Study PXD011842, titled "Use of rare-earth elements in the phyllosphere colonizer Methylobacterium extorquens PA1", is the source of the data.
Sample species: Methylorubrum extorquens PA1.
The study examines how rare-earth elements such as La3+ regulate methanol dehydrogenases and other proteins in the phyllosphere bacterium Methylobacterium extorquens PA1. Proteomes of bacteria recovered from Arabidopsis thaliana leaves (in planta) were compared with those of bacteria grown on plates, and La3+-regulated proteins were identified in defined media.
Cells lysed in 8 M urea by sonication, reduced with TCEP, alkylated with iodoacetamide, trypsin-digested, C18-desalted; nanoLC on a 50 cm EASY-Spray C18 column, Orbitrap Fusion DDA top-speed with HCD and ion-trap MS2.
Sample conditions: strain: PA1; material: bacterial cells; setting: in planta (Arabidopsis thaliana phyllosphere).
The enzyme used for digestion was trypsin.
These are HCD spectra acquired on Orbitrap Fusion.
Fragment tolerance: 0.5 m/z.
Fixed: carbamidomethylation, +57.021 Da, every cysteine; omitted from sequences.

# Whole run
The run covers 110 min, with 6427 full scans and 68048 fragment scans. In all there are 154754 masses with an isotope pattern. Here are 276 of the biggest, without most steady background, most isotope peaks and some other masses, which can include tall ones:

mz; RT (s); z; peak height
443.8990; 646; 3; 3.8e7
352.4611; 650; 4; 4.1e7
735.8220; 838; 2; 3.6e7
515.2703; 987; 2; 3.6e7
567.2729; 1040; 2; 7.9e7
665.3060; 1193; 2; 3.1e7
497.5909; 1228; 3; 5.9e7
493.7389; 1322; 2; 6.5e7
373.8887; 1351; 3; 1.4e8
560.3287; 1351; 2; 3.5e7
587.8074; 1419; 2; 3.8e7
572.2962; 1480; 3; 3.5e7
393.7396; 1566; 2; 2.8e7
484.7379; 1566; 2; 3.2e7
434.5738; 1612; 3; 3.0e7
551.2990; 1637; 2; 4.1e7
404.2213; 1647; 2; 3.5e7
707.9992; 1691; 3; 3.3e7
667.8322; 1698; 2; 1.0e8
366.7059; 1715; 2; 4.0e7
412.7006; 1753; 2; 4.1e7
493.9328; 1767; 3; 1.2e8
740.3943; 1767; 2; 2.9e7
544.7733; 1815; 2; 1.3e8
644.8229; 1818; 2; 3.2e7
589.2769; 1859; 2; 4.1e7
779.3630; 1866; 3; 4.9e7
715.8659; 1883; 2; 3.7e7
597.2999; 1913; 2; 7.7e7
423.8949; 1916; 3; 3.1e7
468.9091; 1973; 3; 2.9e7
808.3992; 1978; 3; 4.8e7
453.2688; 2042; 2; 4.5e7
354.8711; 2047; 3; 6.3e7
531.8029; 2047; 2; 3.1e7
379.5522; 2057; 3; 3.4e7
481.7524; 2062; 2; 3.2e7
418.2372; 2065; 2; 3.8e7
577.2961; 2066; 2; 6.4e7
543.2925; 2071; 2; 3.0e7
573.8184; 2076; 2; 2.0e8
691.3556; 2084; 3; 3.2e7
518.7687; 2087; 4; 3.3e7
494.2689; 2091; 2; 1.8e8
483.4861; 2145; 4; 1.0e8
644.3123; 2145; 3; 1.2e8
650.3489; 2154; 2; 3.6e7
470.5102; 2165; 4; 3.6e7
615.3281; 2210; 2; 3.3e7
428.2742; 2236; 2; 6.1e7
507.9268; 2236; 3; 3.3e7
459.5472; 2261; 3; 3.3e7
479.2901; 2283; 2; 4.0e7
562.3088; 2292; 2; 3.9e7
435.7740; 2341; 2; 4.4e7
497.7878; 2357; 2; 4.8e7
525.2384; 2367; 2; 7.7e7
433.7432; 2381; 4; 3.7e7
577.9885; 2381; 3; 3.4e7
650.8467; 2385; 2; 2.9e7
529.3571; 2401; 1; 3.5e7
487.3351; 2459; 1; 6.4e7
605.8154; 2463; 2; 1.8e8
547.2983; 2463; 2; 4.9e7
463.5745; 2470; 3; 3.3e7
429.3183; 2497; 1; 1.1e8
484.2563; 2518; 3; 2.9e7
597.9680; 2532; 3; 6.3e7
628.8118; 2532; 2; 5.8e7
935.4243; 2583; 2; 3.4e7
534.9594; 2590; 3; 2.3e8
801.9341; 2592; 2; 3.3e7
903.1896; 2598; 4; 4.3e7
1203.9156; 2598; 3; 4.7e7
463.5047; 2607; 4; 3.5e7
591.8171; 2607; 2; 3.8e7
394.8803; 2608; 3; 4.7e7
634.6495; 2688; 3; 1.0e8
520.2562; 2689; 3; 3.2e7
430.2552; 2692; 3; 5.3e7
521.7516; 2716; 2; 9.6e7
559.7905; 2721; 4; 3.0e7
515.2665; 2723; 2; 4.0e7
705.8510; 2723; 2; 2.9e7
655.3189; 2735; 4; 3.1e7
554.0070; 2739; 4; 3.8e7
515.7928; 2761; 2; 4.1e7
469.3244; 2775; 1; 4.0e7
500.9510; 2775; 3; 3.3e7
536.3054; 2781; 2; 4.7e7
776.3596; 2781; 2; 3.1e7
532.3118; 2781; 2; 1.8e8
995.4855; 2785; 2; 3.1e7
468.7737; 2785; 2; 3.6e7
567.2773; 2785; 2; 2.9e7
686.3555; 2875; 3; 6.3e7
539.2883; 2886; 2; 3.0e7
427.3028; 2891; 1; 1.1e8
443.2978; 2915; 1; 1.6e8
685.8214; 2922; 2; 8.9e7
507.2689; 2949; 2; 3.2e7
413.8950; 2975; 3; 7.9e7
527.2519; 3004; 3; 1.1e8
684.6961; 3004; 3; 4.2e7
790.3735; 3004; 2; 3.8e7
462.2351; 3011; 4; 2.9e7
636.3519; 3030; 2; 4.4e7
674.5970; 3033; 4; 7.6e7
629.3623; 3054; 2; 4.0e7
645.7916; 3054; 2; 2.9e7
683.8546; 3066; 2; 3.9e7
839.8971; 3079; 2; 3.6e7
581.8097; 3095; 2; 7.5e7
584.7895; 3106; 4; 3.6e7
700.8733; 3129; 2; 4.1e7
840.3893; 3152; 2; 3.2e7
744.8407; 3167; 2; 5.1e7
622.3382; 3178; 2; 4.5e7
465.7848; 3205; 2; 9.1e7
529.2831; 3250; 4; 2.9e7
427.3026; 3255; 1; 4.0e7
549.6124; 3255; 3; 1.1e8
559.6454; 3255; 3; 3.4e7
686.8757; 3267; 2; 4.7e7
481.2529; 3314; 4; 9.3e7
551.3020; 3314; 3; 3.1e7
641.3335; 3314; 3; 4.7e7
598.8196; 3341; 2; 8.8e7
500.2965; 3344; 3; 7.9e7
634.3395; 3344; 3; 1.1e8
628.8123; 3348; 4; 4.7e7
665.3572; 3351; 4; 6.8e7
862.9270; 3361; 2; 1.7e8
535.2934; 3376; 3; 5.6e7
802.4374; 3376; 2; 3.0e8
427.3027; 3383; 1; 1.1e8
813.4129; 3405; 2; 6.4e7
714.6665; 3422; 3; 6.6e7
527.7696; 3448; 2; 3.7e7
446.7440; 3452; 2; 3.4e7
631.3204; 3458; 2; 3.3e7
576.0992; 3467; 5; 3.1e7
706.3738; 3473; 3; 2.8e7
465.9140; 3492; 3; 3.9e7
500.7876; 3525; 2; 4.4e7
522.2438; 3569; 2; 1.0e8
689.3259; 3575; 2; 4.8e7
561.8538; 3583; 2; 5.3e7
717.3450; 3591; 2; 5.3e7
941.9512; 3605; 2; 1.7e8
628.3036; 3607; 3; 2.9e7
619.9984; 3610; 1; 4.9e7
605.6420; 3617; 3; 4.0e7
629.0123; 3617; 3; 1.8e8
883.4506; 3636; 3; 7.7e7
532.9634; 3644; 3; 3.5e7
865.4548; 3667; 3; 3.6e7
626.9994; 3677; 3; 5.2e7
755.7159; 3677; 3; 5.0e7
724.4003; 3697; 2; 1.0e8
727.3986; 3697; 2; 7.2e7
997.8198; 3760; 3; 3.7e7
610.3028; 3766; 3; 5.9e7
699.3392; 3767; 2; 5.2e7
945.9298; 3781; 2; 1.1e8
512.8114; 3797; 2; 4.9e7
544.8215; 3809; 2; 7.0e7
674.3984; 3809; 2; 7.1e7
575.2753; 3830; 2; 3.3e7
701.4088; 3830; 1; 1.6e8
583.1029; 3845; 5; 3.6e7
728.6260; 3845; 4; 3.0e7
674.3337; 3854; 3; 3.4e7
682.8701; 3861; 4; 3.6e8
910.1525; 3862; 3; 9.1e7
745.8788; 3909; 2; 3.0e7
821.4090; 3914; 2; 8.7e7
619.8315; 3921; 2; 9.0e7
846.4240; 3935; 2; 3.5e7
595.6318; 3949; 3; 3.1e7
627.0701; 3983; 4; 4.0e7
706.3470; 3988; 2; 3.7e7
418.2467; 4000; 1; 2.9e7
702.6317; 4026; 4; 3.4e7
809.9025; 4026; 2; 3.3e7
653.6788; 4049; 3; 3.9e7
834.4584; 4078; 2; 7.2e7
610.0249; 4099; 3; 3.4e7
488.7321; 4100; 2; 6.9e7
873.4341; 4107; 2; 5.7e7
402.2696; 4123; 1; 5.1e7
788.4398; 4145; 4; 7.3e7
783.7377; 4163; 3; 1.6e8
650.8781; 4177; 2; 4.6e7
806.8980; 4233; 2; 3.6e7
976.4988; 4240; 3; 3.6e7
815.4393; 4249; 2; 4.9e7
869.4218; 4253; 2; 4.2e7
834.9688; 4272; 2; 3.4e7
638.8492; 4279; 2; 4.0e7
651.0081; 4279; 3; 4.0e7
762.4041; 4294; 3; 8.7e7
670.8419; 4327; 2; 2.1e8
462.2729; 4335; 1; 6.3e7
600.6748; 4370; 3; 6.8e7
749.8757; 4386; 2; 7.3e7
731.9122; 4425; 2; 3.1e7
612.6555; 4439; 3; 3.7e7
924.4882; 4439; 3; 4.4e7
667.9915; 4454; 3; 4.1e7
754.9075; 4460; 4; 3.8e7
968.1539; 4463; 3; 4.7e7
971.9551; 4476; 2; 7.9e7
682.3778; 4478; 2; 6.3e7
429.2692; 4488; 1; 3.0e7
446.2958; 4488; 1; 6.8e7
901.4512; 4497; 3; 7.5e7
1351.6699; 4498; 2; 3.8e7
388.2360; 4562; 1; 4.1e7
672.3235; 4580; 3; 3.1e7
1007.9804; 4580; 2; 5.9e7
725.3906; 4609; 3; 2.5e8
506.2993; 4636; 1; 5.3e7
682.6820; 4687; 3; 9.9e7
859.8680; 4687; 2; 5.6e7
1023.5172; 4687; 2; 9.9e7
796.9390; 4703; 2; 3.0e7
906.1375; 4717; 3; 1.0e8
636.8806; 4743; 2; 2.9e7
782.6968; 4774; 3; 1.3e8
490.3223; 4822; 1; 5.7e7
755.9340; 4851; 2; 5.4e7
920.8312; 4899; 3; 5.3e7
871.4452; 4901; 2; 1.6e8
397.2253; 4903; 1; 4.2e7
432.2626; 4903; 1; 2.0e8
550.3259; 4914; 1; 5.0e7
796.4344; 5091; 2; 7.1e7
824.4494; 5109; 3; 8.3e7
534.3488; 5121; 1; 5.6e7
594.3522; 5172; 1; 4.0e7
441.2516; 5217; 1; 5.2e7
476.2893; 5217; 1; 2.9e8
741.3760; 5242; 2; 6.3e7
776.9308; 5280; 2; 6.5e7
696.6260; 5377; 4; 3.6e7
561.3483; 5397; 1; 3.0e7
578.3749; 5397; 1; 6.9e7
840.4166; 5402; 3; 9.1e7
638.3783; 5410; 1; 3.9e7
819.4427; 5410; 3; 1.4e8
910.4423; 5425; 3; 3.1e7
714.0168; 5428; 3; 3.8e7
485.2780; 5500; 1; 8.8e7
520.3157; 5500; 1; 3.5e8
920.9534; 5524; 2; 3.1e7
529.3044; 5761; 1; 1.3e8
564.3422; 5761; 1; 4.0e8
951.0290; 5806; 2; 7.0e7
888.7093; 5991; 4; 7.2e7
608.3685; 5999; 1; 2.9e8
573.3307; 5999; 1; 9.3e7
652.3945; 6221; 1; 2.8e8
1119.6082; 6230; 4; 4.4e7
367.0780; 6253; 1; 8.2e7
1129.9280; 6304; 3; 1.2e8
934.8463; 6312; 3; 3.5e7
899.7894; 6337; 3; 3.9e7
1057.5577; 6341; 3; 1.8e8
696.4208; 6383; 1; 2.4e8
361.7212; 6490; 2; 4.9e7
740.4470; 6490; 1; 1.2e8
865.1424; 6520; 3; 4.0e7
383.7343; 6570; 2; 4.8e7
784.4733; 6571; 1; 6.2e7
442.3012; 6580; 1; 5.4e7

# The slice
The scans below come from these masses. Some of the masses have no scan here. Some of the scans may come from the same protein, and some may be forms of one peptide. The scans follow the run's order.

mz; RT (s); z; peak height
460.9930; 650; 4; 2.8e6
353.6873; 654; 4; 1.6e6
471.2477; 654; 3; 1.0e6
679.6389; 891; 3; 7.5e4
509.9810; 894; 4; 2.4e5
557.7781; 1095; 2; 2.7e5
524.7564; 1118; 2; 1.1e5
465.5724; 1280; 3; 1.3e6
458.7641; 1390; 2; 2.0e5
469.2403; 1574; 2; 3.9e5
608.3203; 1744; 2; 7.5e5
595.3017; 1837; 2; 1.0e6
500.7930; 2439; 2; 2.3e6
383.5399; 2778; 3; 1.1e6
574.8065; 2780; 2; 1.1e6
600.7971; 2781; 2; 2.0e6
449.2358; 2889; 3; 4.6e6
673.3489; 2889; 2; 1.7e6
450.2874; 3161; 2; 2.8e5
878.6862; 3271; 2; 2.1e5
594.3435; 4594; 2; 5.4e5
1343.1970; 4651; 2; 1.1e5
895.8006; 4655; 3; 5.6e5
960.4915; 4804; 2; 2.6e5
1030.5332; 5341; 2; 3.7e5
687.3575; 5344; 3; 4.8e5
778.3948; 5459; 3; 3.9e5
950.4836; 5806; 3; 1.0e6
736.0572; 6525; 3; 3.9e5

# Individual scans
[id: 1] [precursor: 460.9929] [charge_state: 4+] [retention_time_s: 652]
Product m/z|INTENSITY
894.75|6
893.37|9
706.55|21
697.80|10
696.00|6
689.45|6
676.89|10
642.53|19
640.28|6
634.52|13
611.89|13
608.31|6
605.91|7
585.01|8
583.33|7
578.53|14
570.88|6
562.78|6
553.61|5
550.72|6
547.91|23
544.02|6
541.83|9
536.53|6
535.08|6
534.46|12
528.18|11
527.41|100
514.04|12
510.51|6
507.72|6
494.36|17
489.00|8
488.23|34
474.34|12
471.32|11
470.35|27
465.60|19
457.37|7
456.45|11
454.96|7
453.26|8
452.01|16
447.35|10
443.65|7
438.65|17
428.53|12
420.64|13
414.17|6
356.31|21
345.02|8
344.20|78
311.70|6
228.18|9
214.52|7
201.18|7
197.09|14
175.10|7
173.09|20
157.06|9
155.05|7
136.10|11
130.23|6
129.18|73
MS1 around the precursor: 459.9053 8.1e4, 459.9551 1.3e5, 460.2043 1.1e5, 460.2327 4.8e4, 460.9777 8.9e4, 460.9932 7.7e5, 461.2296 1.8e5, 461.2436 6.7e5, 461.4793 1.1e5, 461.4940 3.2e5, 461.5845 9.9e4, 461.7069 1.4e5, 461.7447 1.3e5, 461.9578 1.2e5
Matched peaks:
157.06 y(1)-H2O
173.09 a(2)
175.10 y(1)
201.18 b(2)
356.31 y(6) 2+
452.01 b(8) 2+
470.35 y(8) 2+
534.46 y(9) 2+
547.91 y(14) 3+
640.28 y(5)
642.53 y(11) 2+
706.55 y(12) 2+
Sequence: AETKQTDKVEAPDRPR
P(correct): 99%
Source protein: Uncharacterized protein (KEC54_26920, A0A2N9AIA9, Methylorubrum extorquens)

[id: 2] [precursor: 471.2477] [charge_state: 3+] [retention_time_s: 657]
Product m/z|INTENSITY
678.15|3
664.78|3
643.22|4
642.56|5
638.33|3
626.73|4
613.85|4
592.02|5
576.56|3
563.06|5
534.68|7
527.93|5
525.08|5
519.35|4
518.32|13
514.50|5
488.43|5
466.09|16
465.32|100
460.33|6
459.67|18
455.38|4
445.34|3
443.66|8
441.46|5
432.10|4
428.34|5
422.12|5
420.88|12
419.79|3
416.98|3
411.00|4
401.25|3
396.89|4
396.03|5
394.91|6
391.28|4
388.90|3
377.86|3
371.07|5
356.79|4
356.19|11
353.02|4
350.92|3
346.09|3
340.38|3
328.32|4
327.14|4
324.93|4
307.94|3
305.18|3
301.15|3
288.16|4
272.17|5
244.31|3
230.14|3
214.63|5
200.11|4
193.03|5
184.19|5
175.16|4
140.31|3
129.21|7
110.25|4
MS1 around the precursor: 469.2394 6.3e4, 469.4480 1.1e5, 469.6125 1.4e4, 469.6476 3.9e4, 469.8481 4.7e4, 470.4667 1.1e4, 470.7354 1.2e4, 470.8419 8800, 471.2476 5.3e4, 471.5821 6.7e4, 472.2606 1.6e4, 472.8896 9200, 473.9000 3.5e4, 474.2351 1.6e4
Matched peaks:
175.16 y(1)
230.14 b(2)
356.19 y(6) 2+
420.88 y(7) 2+
428.34 y(3)
465.32 precursor-H2O 3+
Sequence: QTDKVEAPDRPR
P(correct): 99%
Source protein: Uncharacterized protein (KEC54_26920, A0A2N9AIA9, Methylorubrum extorquens)

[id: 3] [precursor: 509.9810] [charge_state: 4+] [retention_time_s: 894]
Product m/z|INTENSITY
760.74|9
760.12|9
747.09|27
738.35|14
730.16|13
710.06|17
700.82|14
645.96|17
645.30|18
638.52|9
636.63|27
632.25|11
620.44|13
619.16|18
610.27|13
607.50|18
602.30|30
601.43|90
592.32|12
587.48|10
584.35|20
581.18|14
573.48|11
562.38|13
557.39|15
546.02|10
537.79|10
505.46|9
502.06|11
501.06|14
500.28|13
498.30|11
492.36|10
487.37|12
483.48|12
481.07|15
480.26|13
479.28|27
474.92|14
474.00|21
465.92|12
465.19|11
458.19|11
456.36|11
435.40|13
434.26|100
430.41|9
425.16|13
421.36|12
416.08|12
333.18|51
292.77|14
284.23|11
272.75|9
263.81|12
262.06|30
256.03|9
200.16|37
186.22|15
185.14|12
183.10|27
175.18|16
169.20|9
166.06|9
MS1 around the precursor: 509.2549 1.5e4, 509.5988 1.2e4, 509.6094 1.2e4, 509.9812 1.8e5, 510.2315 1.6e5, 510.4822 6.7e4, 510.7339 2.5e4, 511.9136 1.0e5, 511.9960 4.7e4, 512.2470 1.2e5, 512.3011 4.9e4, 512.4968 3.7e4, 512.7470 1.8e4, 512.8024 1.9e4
Matched peaks:
175.18 y(1)
200.16 b(2)
262.06 y(2)
333.18 y(3)
434.26 y(4)
435.40 y(4) M+1
501.06 b(5)
562.38 y(5)
573.48 b(11) 2+
601.43 b(12) 2+ or y(6)-H2O
619.16 y(6)
645.30 b(13) 2+
710.06 b(14) 2+
738.35 b(15) 2+
Sequence: AQDDAAHLHADGSEGQTASR
P(correct): 99%
Source protein: Amylo-alpha-1,6-glucosidase (KEC54_09320, A0AAX3WLM8, Methylorubrum extorquens)

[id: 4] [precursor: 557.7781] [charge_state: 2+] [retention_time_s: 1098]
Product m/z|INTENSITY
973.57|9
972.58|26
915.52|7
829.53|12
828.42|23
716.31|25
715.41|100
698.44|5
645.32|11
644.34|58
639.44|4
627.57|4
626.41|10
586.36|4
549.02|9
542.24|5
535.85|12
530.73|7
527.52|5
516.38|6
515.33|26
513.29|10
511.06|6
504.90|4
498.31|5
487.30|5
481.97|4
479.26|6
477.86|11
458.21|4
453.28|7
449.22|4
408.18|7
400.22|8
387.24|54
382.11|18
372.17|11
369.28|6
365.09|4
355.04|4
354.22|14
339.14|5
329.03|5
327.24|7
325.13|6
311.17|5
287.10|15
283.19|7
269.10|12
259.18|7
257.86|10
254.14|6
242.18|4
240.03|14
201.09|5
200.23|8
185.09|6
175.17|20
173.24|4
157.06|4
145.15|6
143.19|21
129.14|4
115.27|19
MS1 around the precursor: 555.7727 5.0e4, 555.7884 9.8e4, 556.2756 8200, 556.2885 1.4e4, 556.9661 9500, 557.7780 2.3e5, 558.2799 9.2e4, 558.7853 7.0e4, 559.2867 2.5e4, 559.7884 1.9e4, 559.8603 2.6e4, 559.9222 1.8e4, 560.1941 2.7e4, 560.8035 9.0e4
Matched peaks:
115.27 a(2)
143.19 b(2)
157.06 y(1)-H2O
175.17 y(1)
200.23 b(3)
259.18 a(4)
269.10 b(4)-H2O
287.10 b(4)
369.28 y(3)-H2O
387.24 y(3)
400.22 b(5)
453.28 b(6)-H2O
477.86 y(9)-H2O 2+
498.31 y(4)-NH3
513.29 y(10)-H2O 2+
515.33 y(4)
516.38 y(4) M+1
549.02 precursor-H2O 2+
626.41 y(5)-H2O
627.57 y(5)-H2O M+1
644.34 y(5)
645.32 y(5) M+1
698.44 y(6)-NH3
715.41 y(6)
716.31 y(6) M+1
828.42 y(7)
829.53 y(7) M+1
915.52 y(8)
972.58 y(9)
973.57 y(9) M+1
Sequence: AAGSLAEQPDR
P(correct): 99%
Source protein: Amylo-alpha-1,6-glucosidase (KEC54_09320, A0AAX3WLM8, Methylorubrum extorquens)

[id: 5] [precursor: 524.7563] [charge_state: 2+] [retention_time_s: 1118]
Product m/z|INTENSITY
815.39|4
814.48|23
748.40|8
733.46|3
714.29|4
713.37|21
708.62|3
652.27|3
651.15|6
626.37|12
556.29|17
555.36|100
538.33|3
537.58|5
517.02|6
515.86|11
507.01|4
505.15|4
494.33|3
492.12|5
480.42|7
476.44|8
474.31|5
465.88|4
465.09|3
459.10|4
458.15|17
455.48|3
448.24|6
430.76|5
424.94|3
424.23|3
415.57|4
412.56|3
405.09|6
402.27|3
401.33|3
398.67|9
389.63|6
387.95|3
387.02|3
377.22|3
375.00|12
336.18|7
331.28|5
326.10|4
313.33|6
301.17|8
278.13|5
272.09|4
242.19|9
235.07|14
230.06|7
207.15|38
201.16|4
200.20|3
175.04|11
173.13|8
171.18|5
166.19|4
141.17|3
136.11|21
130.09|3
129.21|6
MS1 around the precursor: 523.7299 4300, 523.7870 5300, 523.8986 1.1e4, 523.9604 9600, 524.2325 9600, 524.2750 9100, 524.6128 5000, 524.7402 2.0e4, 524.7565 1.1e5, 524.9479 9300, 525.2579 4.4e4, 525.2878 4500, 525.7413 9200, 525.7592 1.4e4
Matched peaks:
136.11 immonium Y
175.04 y(1)
207.15 a(2)
235.07 b(2)
336.18 b(3)
398.67 y(8)-H2O 2+
401.33 y(3)
458.15 y(4)
459.10 y(4) M+1
494.33 b(5)
515.86 precursor-H2O 2+
538.33 y(5)-NH3
555.36 y(5)
556.29 y(5) M+1
626.37 y(6)
713.37 y(7)
714.29 y(7) M+1
814.48 y(8)
815.39 y(8) M+1
Sequence: AYTSAPGPER
P(correct): 99%
Source protein: Amylo-alpha-1,6-glucosidase (KEC54_09320, A0AAX3WLM8, Methylorubrum extorquens)

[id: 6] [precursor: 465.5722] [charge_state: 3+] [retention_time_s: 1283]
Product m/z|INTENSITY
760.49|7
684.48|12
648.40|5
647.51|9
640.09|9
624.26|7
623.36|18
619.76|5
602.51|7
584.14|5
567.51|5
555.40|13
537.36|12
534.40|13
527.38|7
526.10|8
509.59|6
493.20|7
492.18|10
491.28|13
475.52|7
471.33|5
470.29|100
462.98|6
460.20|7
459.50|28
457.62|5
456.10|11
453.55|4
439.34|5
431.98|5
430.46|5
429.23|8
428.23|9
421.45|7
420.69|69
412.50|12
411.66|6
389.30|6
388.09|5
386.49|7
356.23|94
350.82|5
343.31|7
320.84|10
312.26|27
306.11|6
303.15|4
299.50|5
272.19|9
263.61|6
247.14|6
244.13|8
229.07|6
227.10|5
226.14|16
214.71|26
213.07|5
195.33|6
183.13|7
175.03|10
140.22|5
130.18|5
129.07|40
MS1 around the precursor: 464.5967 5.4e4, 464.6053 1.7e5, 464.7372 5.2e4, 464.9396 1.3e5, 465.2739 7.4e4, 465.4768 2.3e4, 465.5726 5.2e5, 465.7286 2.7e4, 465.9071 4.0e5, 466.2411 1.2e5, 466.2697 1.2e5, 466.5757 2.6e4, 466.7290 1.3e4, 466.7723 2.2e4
Compared with scan 2, this peptide measures about 17.03 Da lighter. The peaks in common include scan 2's y(1), y(3), y(6) 2+ and y(7) 2+. Shifted by that mass: that scan's b(2) to 213.07.
Matched peaks:
175.03 y(1)
213.07 b(2)
214.71 y(3) 2+
272.19 y(2)
320.84 y(5) 2+
356.23 y(6) 2+
420.69 y(7) 2+
428.23 y(3)
456.10 b(4)
459.50 precursor-H2O 3+
470.29 y(8) 2+
534.40 y(9) 2+
537.36 b(5)-H2O
555.40 b(5)
623.36 y(5)-NH3
624.26 y(5)-NH3 M+1
640.09 y(5)
684.48 b(6)
Sequence: [Gln->pyro-Glu]-QTDKVEAPDRPR
P(correct): 99%
Source protein: Uncharacterized protein (KEC54_26920, A0A2N9AIA9, Methylorubrum extorquens)

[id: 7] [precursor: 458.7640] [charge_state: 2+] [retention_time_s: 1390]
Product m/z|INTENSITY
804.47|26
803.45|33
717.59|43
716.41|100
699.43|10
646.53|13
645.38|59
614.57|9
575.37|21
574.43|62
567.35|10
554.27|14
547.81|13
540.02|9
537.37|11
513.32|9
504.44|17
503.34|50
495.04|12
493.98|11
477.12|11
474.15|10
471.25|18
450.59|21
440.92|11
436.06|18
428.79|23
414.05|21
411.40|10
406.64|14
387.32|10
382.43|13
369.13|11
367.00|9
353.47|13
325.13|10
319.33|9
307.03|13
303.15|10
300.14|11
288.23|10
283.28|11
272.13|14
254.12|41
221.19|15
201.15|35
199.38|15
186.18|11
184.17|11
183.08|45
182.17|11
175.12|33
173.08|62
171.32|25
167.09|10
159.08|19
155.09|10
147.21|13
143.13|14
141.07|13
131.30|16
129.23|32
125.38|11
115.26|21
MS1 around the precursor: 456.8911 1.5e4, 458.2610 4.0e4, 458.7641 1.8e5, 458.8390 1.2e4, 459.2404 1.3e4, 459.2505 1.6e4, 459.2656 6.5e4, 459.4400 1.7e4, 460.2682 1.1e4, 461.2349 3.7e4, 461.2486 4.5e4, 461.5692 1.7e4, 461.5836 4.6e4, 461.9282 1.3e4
Matched peaks:
173.08 a(2)
175.12 y(1)
183.08 b(2)-H2O
201.15 b(2)
254.12 b(3)-H2O
272.13 b(3)
288.23 y(2)
503.34 y(4)
504.44 y(4) M+1
574.43 y(5)
575.37 y(5) M+1
645.38 y(6)
646.53 y(6) M+1
699.43 y(7)-NH3
716.41 y(7)
717.59 y(7) M+1
803.45 y(8)
Sequence: LSAAANTLR
P(correct): 99%
Source protein: Amylo-alpha-1,6-glucosidase (KEC54_09320, A0AAX3WLM8, Methylorubrum extorquens)

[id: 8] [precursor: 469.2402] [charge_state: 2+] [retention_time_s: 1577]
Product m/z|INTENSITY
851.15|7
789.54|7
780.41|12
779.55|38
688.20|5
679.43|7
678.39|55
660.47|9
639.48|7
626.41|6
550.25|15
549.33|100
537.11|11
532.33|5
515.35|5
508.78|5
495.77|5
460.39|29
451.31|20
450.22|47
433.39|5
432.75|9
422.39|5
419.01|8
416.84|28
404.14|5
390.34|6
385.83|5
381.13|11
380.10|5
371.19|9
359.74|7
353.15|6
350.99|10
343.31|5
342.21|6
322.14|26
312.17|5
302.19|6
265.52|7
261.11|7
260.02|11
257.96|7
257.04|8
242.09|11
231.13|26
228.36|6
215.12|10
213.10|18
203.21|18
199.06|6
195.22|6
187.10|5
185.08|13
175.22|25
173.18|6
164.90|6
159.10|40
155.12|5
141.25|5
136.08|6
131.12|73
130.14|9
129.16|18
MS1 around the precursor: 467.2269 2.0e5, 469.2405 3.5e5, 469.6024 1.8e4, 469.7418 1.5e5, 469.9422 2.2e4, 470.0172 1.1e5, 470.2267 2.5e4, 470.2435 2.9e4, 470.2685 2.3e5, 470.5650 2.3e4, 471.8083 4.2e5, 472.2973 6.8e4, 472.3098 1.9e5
Matched peaks:
131.12 a(2)
159.10 b(2)
175.22 y(1)
242.09 b(3)-H2O
260.02 b(3)
322.14 y(2)
371.19 b(4)-H2O
416.84 y(7)-H2O 2+
450.22 y(3)
460.39 precursor-H2O 2+
532.33 y(4)-NH3
549.33 y(4)
550.25 y(4) M+1
678.39 y(5)
679.43 y(5) M+1
779.55 y(6)
780.41 y(6) M+1
Sequence: SATEVQFR
P(correct): 99%
Source protein: Amylo-alpha-1,6-glucosidase (KEC54_09320, A0AAX3WLM8, Methylorubrum extorquens)

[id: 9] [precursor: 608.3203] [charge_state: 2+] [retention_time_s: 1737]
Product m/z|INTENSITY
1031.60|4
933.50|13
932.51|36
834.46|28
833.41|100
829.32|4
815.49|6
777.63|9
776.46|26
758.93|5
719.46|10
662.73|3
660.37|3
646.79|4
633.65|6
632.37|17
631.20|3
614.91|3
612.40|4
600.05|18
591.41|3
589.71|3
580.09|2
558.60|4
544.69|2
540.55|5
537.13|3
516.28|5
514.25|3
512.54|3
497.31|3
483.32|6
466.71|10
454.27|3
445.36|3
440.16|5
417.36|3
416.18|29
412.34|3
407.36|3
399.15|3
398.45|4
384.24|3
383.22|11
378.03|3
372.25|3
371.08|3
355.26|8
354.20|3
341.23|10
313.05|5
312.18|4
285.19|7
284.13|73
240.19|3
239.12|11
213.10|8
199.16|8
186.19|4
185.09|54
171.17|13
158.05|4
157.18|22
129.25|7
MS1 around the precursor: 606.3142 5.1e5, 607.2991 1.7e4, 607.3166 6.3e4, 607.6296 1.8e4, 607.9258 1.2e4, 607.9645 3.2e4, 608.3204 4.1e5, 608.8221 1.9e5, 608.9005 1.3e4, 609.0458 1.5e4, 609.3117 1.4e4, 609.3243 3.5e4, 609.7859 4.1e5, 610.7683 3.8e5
Matched peaks:
157.18 a(2) or y(1)-H2O
185.09 b(2)
284.13 b(3)
355.26 a(4)
383.22 b(4)
384.24 b(4) M+1
399.15 y(4)-NH3
412.34 a(5)
416.18 y(4)
466.71 y(10) 2+
497.31 b(6)
632.37 y(6)
719.46 y(7)
776.46 y(8)
777.63 y(8) M+1
815.49 y(9)-H2O
833.41 y(9)
834.46 y(9) M+1
932.51 y(10)
933.50 y(10) M+1
1031.60 y(11)
Sequence: ALVVGGSSEPSGR
P(correct): 99%
Source protein: Multicopper oxidase (TK0001_3447, A0A2N9ARV6, Methylorubrum extorquens)

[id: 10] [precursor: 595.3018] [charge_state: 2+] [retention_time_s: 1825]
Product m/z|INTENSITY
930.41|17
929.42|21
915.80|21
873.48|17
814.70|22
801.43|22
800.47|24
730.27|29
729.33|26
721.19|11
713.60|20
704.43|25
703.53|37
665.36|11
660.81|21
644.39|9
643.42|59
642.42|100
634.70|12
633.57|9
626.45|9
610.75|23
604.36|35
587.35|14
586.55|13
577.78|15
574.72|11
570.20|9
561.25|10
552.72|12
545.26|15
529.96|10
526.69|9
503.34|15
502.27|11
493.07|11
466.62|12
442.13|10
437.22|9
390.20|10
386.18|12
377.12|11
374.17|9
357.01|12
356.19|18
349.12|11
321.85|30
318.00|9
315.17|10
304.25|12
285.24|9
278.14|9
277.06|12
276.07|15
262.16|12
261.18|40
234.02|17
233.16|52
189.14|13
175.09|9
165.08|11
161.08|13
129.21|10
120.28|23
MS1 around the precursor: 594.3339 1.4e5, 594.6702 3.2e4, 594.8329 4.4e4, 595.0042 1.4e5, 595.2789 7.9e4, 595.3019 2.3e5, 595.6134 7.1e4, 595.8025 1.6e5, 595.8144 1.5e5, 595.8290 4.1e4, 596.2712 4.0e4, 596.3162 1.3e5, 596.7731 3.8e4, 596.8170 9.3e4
Matched peaks:
120.28 immonium F
175.09 y(1)
233.16 a(2)
261.18 b(2)
321.85 y(7) 2+
356.19 y(3)-H2O or y(8)-H2O 2+
374.17 y(3)
390.20 b(3)
545.26 y(6)
586.55 precursor-H2O 2+
642.42 y(7)
729.33 y(8)
800.47 y(9)
929.42 y(10)
Sequence: LFEASPGGGQAR
P(correct): 99%
Source protein: Uncharacterized protein (BK022_13715, A0A1S1P6H4, Methylorubrum extorquens)

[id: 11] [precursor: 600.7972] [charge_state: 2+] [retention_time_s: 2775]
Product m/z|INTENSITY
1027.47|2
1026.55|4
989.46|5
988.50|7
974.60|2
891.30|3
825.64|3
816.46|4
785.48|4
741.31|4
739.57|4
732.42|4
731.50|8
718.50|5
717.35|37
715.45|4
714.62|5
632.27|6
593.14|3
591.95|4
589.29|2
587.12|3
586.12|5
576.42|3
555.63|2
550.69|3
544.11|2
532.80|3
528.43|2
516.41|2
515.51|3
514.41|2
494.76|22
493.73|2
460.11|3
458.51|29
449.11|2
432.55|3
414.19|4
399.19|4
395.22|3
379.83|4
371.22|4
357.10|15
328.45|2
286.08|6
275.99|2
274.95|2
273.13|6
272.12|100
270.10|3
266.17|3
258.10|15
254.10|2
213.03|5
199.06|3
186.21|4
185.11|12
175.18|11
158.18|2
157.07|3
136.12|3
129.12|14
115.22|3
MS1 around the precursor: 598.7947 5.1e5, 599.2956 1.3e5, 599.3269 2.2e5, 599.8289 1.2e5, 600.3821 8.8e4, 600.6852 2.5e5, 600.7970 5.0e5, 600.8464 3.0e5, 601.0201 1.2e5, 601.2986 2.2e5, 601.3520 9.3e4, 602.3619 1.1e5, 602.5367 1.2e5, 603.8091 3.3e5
Matched peaks:
175.18 y(1)
185.11 a(2)
213.03 b(2)
272.12 y(2)
357.10 y(7)-H2O 2+
494.76 y(9) 2+
632.27 y(6)
731.50 y(7)
732.42 y(7) M+1
891.30 y(8)
988.50 y(9)
989.46 y(9) M+1
1026.55 b(10)
1027.47 b(10) M+1
Sequence: IVPCVGGMDPR
P(correct): 90%

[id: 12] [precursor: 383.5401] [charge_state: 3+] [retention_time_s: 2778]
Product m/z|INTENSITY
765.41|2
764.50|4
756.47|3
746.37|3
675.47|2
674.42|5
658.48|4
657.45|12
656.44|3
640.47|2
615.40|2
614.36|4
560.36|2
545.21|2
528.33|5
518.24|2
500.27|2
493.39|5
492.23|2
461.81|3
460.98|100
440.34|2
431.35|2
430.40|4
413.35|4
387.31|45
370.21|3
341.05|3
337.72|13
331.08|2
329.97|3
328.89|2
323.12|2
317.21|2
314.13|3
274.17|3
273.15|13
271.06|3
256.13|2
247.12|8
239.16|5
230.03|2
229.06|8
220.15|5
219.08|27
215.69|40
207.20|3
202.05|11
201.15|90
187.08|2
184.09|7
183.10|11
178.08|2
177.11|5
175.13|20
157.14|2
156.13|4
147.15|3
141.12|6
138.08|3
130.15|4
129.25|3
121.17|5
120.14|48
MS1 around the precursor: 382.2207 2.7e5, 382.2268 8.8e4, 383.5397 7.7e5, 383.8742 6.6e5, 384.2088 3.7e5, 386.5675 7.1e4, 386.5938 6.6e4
Matched peaks:
120.14 immonium F
175.13 y(1)
201.15 a(2)
215.69 y(3) 2+
229.06 b(2)
273.15 y(4) 2+
337.72 y(5) 2+
387.31 y(6) 2+
430.40 y(3)
460.98 y(7) 2+
657.45 y(5)-NH3
658.48 y(5)-NH3 M+1
674.42 y(5)
675.47 y(5) M+1
Sequence: DLFVEDVRR
P(correct): 99%
Source protein: Uncharacterized protein (BK022_13715, A0A1S1P6H4, Methylorubrum extorquens)

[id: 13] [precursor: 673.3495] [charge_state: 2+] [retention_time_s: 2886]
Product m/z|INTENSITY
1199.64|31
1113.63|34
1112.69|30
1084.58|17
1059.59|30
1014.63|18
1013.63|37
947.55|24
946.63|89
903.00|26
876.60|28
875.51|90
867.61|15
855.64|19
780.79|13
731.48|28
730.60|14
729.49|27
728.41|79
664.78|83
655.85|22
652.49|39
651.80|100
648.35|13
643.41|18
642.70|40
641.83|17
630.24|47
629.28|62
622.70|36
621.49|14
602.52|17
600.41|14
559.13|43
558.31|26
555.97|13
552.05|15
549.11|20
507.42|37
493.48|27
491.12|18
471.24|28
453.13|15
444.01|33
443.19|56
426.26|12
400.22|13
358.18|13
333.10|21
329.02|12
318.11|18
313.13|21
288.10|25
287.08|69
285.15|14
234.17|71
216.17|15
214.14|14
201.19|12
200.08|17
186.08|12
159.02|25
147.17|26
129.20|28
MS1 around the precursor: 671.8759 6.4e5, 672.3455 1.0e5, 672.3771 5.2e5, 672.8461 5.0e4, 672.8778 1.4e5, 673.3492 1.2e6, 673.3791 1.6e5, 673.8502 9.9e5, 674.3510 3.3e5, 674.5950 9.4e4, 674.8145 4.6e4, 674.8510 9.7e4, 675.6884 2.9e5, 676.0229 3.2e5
Matched peaks:
159.02 b(2)
214.14 y(2)-H2O
287.08 b(3)
400.22 b(4)
426.26 y(4)-NH3
443.19 y(4)
471.24 b(5)
558.31 y(5)
600.41 b(6)-H2O
629.28 y(6)
664.78 precursor-H2O 2+
728.41 y(7)
729.49 y(7) M+1
875.51 y(8)
876.60 y(8) M+1
946.63 y(9)
947.55 y(9) M+1
1059.59 y(10)
Sequence: SAQIAFVADNPGR
P(correct): 99%
Source protein: Multicopper oxidase (TK0001_3447, A0A2N9ARV6, Methylorubrum extorquens)

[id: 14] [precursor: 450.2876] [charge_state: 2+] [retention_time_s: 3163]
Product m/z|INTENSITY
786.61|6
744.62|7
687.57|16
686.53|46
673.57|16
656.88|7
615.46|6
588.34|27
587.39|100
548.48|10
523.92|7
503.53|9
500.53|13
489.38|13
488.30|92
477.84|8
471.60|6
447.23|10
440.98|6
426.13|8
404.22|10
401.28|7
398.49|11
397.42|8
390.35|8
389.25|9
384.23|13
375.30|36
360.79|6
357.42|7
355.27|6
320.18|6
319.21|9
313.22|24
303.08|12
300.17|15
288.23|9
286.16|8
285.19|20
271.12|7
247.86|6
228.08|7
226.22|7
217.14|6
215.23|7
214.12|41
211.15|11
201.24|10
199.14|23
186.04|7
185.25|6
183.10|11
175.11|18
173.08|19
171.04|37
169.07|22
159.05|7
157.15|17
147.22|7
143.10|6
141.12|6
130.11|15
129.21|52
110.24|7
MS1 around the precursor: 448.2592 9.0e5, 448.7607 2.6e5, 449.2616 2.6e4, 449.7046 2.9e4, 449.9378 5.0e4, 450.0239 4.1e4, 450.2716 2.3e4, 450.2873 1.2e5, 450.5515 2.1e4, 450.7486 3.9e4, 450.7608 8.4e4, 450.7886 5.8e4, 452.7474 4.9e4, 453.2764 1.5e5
Matched peaks:
157.15 y(1)-H2O
175.11 y(1)
186.04 a(3)
214.12 b(3)
271.12 y(2)-NH3
285.19 a(4) or y(5)-H2O 2+
288.23 y(2)
313.22 b(4)
375.30 y(3)
384.23 a(5) or y(7)-H2O 2+
488.30 y(4)
489.38 y(4) M+1
587.39 y(5)
588.34 y(5) M+1
686.53 y(6)
687.57 y(6) M+1
Sequence: GGVVVLSIR
P(correct): 99%
Source protein: Multicopper oxidase (TK0001_3447, A0A2N9ARV6, Methylorubrum extorquens)

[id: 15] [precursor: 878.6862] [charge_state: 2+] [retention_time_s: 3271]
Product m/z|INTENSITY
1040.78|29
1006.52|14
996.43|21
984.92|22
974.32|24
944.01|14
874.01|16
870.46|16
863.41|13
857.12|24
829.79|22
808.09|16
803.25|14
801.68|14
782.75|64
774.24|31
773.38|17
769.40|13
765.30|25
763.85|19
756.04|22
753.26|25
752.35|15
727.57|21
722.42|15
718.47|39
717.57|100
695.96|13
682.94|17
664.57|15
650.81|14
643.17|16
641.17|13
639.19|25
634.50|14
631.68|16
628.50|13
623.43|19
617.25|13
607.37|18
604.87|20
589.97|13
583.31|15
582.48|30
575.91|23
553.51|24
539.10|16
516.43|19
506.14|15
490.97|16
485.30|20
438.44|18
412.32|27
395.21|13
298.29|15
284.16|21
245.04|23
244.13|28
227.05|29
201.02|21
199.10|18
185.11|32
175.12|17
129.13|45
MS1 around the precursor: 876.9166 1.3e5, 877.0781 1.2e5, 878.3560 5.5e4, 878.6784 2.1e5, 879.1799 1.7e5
Matched peaks: no assignments
Sequence: no peptide assigned

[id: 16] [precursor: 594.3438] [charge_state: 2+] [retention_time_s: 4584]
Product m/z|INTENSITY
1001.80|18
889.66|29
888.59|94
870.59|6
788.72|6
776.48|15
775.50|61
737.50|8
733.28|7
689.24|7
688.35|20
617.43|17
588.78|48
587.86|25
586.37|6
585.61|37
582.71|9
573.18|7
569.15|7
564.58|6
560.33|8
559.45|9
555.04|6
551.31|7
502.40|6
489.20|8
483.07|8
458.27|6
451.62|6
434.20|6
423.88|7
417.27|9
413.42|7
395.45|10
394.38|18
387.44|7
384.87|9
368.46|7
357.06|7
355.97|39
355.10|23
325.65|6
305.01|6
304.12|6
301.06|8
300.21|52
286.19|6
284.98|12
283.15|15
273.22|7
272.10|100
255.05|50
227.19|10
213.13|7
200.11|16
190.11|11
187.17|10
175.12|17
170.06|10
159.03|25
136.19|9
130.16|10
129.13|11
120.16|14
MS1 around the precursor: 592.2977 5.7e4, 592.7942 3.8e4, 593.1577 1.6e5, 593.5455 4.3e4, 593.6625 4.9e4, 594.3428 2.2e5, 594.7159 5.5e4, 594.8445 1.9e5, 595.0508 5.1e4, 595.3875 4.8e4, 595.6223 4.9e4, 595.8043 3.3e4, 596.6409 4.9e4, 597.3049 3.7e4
Matched peaks:
175.12 y(1)
272.10 a(2)
300.21 b(2)
304.12 y(2)
413.42 b(3)
417.27 y(3)
585.61 precursor-H2O 2+
617.43 y(5)
688.35 y(6)
689.24 y(6) M+1
775.50 y(7)
776.48 y(7) M+1
870.59 y(8)-H2O
888.59 y(8)
889.66 y(8) M+1
1001.80 y(9)
Sequence: WLLSATVLER
P(correct): 99%
Source protein: Multicopper oxidase (TK0001_3447, A0A2N9ARV6, Methylorubrum extorquens)

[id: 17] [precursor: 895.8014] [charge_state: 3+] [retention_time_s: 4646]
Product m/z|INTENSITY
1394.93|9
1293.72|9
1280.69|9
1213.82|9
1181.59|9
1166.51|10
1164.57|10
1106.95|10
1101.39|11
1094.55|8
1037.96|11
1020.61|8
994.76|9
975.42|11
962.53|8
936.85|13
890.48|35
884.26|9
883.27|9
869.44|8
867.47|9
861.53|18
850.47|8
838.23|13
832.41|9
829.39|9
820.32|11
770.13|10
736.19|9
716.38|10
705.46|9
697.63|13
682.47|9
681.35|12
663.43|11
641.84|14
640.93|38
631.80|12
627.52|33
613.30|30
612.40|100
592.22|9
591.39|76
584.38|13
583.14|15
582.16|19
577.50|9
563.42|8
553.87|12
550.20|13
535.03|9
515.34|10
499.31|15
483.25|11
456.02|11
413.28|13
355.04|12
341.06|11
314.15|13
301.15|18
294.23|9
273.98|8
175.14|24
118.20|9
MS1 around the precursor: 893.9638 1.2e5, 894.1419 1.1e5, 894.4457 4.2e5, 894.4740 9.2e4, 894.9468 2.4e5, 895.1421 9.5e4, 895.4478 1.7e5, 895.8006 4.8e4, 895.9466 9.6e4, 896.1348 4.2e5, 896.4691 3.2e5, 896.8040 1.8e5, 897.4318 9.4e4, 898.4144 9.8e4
Matched peaks:
118.20 y(1)
175.14 y(2)
301.15 y(4)-H2O
499.31 b(5)
591.39 b(13) 2+
640.93 b(14) 2+
697.63 b(15) 2+
850.47 y(10)-H2O
1094.55 y(12)
1164.57 b(13)-NH3
1181.59 b(13)
1213.82 y(26)-H2O 2+
1280.69 b(14)
Sequence: LGATRPGDADGLGVIPTPEQGVPPAGSGV
P(correct): 90%
Source protein: Uncharacterized protein (BK022_13715, A0A1S1P6H4, Methylorubrum extorquens)

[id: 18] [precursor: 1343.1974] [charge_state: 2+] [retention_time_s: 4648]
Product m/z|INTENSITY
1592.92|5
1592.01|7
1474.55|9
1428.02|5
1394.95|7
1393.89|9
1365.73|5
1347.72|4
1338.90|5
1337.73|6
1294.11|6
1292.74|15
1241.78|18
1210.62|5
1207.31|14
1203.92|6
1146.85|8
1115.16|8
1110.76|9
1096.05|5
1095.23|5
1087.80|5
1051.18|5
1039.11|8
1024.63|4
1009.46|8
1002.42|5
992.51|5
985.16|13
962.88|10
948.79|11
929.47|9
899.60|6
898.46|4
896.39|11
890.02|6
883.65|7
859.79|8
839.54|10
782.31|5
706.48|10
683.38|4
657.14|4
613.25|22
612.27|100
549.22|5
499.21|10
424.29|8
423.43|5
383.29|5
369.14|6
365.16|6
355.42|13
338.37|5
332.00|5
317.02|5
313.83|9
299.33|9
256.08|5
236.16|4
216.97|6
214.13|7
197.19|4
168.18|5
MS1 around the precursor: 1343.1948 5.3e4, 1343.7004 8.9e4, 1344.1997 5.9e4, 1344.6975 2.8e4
Matched peaks:
214.13 a(3)
499.21 b(5)
683.38 y(8)
839.54 b(9)
1292.74 y(14)
1393.89 b(15)
1394.95 b(15) M+1
1592.01 b(17)
1592.92 b(17) M+1
Sequence: LGATRPGDADGLGVIPTPEQGVPPAGSGV
P(correct): 60%
Other contenders: something unlisted, probability 40%
Source protein: Uncharacterized protein (BK022_13715, A0A1S1P6H4, Methylorubrum extorquens), if the peptide is right

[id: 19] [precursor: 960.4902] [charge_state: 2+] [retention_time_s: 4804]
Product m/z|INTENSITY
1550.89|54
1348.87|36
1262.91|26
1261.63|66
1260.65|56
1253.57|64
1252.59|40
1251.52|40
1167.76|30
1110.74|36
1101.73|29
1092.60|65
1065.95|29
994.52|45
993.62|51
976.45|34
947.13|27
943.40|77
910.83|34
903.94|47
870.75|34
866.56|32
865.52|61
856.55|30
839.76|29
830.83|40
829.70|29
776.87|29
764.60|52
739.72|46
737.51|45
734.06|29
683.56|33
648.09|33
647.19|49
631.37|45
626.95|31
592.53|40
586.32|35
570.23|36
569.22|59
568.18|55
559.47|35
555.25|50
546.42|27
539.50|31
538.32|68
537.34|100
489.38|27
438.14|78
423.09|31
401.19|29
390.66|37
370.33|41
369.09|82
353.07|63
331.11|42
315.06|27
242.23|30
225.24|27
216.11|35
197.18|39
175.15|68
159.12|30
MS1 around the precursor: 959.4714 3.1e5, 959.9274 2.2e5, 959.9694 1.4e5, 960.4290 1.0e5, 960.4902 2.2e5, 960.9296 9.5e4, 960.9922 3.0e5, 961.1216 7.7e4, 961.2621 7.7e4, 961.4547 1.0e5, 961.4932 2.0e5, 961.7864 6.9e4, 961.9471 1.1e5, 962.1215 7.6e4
Matched peaks:
175.15 y(1)
225.24 b(2)-H2O
401.19 y(3)
555.25 b(5)-H2O
764.60 y(6)
839.76 y(15) 2+
865.52 y(7)
866.56 y(7) M+1
993.62 y(8)
1092.60 y(9)
1260.65 y(11)
Sequence: ELQSDSPAVQTYEALLR
P(correct): 99%
Source protein: Uncharacterized protein (BK022_13715, A0A1S1P6H4, Methylorubrum extorquens)

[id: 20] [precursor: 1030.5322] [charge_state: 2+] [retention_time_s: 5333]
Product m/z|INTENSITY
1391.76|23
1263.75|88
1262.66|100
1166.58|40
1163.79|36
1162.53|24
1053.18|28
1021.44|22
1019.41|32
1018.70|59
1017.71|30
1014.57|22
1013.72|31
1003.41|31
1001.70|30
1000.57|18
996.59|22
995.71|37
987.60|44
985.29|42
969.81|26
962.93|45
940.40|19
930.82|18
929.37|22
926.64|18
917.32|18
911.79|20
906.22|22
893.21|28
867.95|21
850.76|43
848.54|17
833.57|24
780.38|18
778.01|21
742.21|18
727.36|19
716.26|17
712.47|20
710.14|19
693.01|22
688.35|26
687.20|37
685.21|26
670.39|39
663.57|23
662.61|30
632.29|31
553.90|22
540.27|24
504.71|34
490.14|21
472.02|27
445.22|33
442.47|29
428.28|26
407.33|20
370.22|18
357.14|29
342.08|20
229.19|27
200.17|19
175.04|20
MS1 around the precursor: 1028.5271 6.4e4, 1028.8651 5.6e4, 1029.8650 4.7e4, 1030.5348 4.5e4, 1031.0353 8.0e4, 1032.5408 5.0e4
Matched peaks:
175.04 y(1)
229.19 b(2)
357.14 y(4)-NH3
428.28 y(5)-NH3
445.22 y(5)
632.29 y(13) 2+
670.39 b(7)
716.26 y(8)-H2O
780.38 b(8)-H2O
833.57 y(9)
1018.70 y(11)
1021.44 precursor-H2O 2+
1262.66 y(13)
1263.75 y(13) M+1
Sequence: LDEAGALQPFGQVAFAAAAGR
P(correct): 90%
Source protein: Multicopper oxidase (TK0001_3447, A0A2N9ARV6, Methylorubrum extorquens)

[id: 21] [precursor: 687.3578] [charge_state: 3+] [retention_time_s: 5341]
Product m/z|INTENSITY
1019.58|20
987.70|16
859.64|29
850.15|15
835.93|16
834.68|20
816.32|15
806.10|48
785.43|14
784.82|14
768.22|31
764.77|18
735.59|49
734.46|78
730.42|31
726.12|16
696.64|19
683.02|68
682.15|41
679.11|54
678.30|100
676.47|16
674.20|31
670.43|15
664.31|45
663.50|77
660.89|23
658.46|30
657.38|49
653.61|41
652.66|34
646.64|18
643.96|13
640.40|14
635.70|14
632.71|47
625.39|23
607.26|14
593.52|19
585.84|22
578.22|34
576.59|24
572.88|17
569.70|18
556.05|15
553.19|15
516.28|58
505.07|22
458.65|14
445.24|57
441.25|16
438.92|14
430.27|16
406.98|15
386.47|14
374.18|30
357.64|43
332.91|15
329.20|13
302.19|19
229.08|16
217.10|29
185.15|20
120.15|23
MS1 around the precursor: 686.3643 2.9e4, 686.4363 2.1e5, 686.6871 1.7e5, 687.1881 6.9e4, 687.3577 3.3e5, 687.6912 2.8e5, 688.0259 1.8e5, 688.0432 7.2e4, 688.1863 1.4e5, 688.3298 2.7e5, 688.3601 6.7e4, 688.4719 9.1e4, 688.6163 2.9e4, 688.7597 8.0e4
Same neutral mass as scan 20, at another charge and at about the same time. Shared peaks include scan 20's b(2), b(7) and y(5).
Matched peaks:
120.15 immonium F
229.08 b(2)
374.18 y(4)
445.24 y(5)
516.28 y(6)
663.50 y(7)
670.43 b(7)
734.46 y(8)
735.59 y(8) M+1
Sequence: LDEAGALQPFGQVAFAAAAGR
P(correct): 90%
Source protein: Multicopper oxidase (TK0001_3447, A0A2N9ARV6, Methylorubrum extorquens)

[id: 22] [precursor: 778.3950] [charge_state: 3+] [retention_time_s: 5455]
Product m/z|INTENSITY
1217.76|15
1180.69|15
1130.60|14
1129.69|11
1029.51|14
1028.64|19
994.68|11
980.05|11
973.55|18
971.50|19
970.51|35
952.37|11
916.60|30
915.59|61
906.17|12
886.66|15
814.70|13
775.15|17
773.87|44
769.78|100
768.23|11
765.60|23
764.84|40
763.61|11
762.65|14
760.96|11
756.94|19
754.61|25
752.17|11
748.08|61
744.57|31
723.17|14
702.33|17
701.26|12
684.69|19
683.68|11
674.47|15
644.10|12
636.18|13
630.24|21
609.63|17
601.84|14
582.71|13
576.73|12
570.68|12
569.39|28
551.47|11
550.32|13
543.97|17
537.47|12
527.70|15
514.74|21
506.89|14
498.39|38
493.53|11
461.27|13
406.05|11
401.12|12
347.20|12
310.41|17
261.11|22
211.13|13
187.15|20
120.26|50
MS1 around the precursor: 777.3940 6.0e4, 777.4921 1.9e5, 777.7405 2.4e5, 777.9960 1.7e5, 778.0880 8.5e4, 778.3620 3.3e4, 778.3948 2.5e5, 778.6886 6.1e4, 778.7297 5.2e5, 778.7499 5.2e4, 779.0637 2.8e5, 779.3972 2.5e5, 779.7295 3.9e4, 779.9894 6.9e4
Matched peaks: no assignments
Sequence: not identified

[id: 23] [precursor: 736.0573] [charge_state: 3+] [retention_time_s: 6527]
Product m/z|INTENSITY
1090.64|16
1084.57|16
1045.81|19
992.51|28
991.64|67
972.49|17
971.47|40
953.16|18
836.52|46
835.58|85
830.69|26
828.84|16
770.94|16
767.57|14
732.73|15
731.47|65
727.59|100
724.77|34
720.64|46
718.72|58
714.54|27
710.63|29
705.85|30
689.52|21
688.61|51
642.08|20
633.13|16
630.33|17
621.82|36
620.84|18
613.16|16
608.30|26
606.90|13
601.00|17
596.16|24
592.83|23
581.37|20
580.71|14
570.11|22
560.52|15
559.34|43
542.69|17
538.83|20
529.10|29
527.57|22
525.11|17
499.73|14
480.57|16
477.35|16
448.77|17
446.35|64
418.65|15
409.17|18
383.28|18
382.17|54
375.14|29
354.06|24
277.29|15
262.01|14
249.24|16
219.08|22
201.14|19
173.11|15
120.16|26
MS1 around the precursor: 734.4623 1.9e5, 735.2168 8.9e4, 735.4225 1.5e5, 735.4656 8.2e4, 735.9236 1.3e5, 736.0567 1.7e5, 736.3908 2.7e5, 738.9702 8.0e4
Matched peaks:
120.16 immonium F
375.14 y(3) or a(4)
446.35 y(4)
559.34 y(5)
560.52 y(5) M+1
608.30 b(11) 2+
688.61 y(6)
689.52 y(6) M+1
835.58 y(7)
836.52 y(7) M+1
953.16 y(17) 2+
971.47 b(9)
972.49 b(9) M+1
991.64 y(9)
992.51 y(9) M+1
1084.57 b(10)
Sequence: ADDTERLGLLMGVFELALSR
P(correct): 99%
Source protein: Uncharacterized protein (BK022_13715, A0A1S1P6H4, Methylorubrum extorquens)

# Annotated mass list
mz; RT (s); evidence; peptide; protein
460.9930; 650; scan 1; AETKQTDKVEAPDRPR; Uncharacterized protein (A0A2N9AIA9)
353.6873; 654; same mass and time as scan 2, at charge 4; QTDKVEAPDRPR; Uncharacterized protein (A0A2N9AIA9)
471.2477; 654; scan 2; QTDKVEAPDRPR; Uncharacterized protein (A0A2N9AIA9)
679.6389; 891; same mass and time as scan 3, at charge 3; AQDDAAHLHADGSEGQTASR; Amylo-alpha-1,6-glucosidase (A0AAX3WLM8)
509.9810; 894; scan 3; AQDDAAHLHADGSEGQTASR; Amylo-alpha-1,6-glucosidase (A0AAX3WLM8)
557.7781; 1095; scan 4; AAGSLAEQPDR; Amylo-alpha-1,6-glucosidase (A0AAX3WLM8)
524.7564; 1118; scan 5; AYTSAPGPER; Amylo-alpha-1,6-glucosidase (A0AAX3WLM8)
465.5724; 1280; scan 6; [Gln->pyro-Glu]-QTDKVEAPDRPR; Uncharacterized protein (A0A2N9AIA9)
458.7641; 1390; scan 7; LSAAANTLR; Amylo-alpha-1,6-glucosidase (A0AAX3WLM8)
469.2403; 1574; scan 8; SATEVQFR; Amylo-alpha-1,6-glucosidase (A0AAX3WLM8)
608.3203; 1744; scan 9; ALVVGGSSEPSGR; Multicopper oxidase (A0A2N9ARV6)
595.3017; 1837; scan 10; LFEASPGGGQAR; Uncharacterized protein (A0A1S1P6H4)
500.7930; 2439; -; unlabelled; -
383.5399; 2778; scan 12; DLFVEDVRR; Uncharacterized protein (A0A1S1P6H4)
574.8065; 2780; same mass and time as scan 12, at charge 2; DLFVEDVRR; Uncharacterized protein (A0A1S1P6H4)
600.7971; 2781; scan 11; IVPCVGGMDPR; -
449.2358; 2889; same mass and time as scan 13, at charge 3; SAQIAFVADNPGR; Multicopper oxidase (A0A2N9ARV6)
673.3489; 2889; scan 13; SAQIAFVADNPGR; Multicopper oxidase (A0A2N9ARV6)
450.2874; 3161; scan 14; GGVVVLSIR; Multicopper oxidase (A0A2N9ARV6)
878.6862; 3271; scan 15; unlabelled; -
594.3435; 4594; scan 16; WLLSATVLER; Multicopper oxidase (A0A2N9ARV6)
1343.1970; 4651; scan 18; LGATRPGDADGLGVIPTPEQGVPPAGSGV (uncertain); Uncharacterized protein (A0A1S1P6H4), if the peptide is right
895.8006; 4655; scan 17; LGATRPGDADGLGVIPTPEQGVPPAGSGV; Uncharacterized protein (A0A1S1P6H4)
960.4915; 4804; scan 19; ELQSDSPAVQTYEALLR; Uncharacterized protein (A0A1S1P6H4)
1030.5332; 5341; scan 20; LDEAGALQPFGQVAFAAAAGR; Multicopper oxidase (A0A2N9ARV6)
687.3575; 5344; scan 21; LDEAGALQPFGQVAFAAAAGR; Multicopper oxidase (A0A2N9ARV6)
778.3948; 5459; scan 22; unlabelled; -
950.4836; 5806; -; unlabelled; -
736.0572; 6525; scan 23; ADDTERLGLLMGVFELALSR; Uncharacterized protein (A0A1S1P6H4)

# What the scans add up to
- Scans 1, 2 and 6: 2 peptides of Uncharacterized protein (KEC54_26920, A0A2N9AIA9, Methylorubrum extorquens). These scans cover residues 2-17 of its 55 residues.
- Scans 3, 4, 5, 7 and 8: 5 peptides of Amylo-alpha-1,6-glucosidase (KEC54_09320, A0AAX3WLM8, Methylorubrum extorquens). These scans cover residues 3-22, 195-202, 254-263, 275-285 and 540-548 of its 778 residues.
- Scans 9, 13, 14, 16, 20 and 21: 5 peptides of Multicopper oxidase (TK0001_3447, A0A2N9ARV6, Methylorubrum extorquens). These scans cover residues 147-159, 188-208, 396-404 and 445-467 of its 479 residues.
- Scans 10, 12, 17, 19 and 23: 5 peptides of Uncharacterized protein (BK022_13715, A0A1S1P6H4, Methylorubrum extorquens). These scans cover residues 2-42, 49-65 and 67-95 of its 95 residues. Scan 18 may belong here too.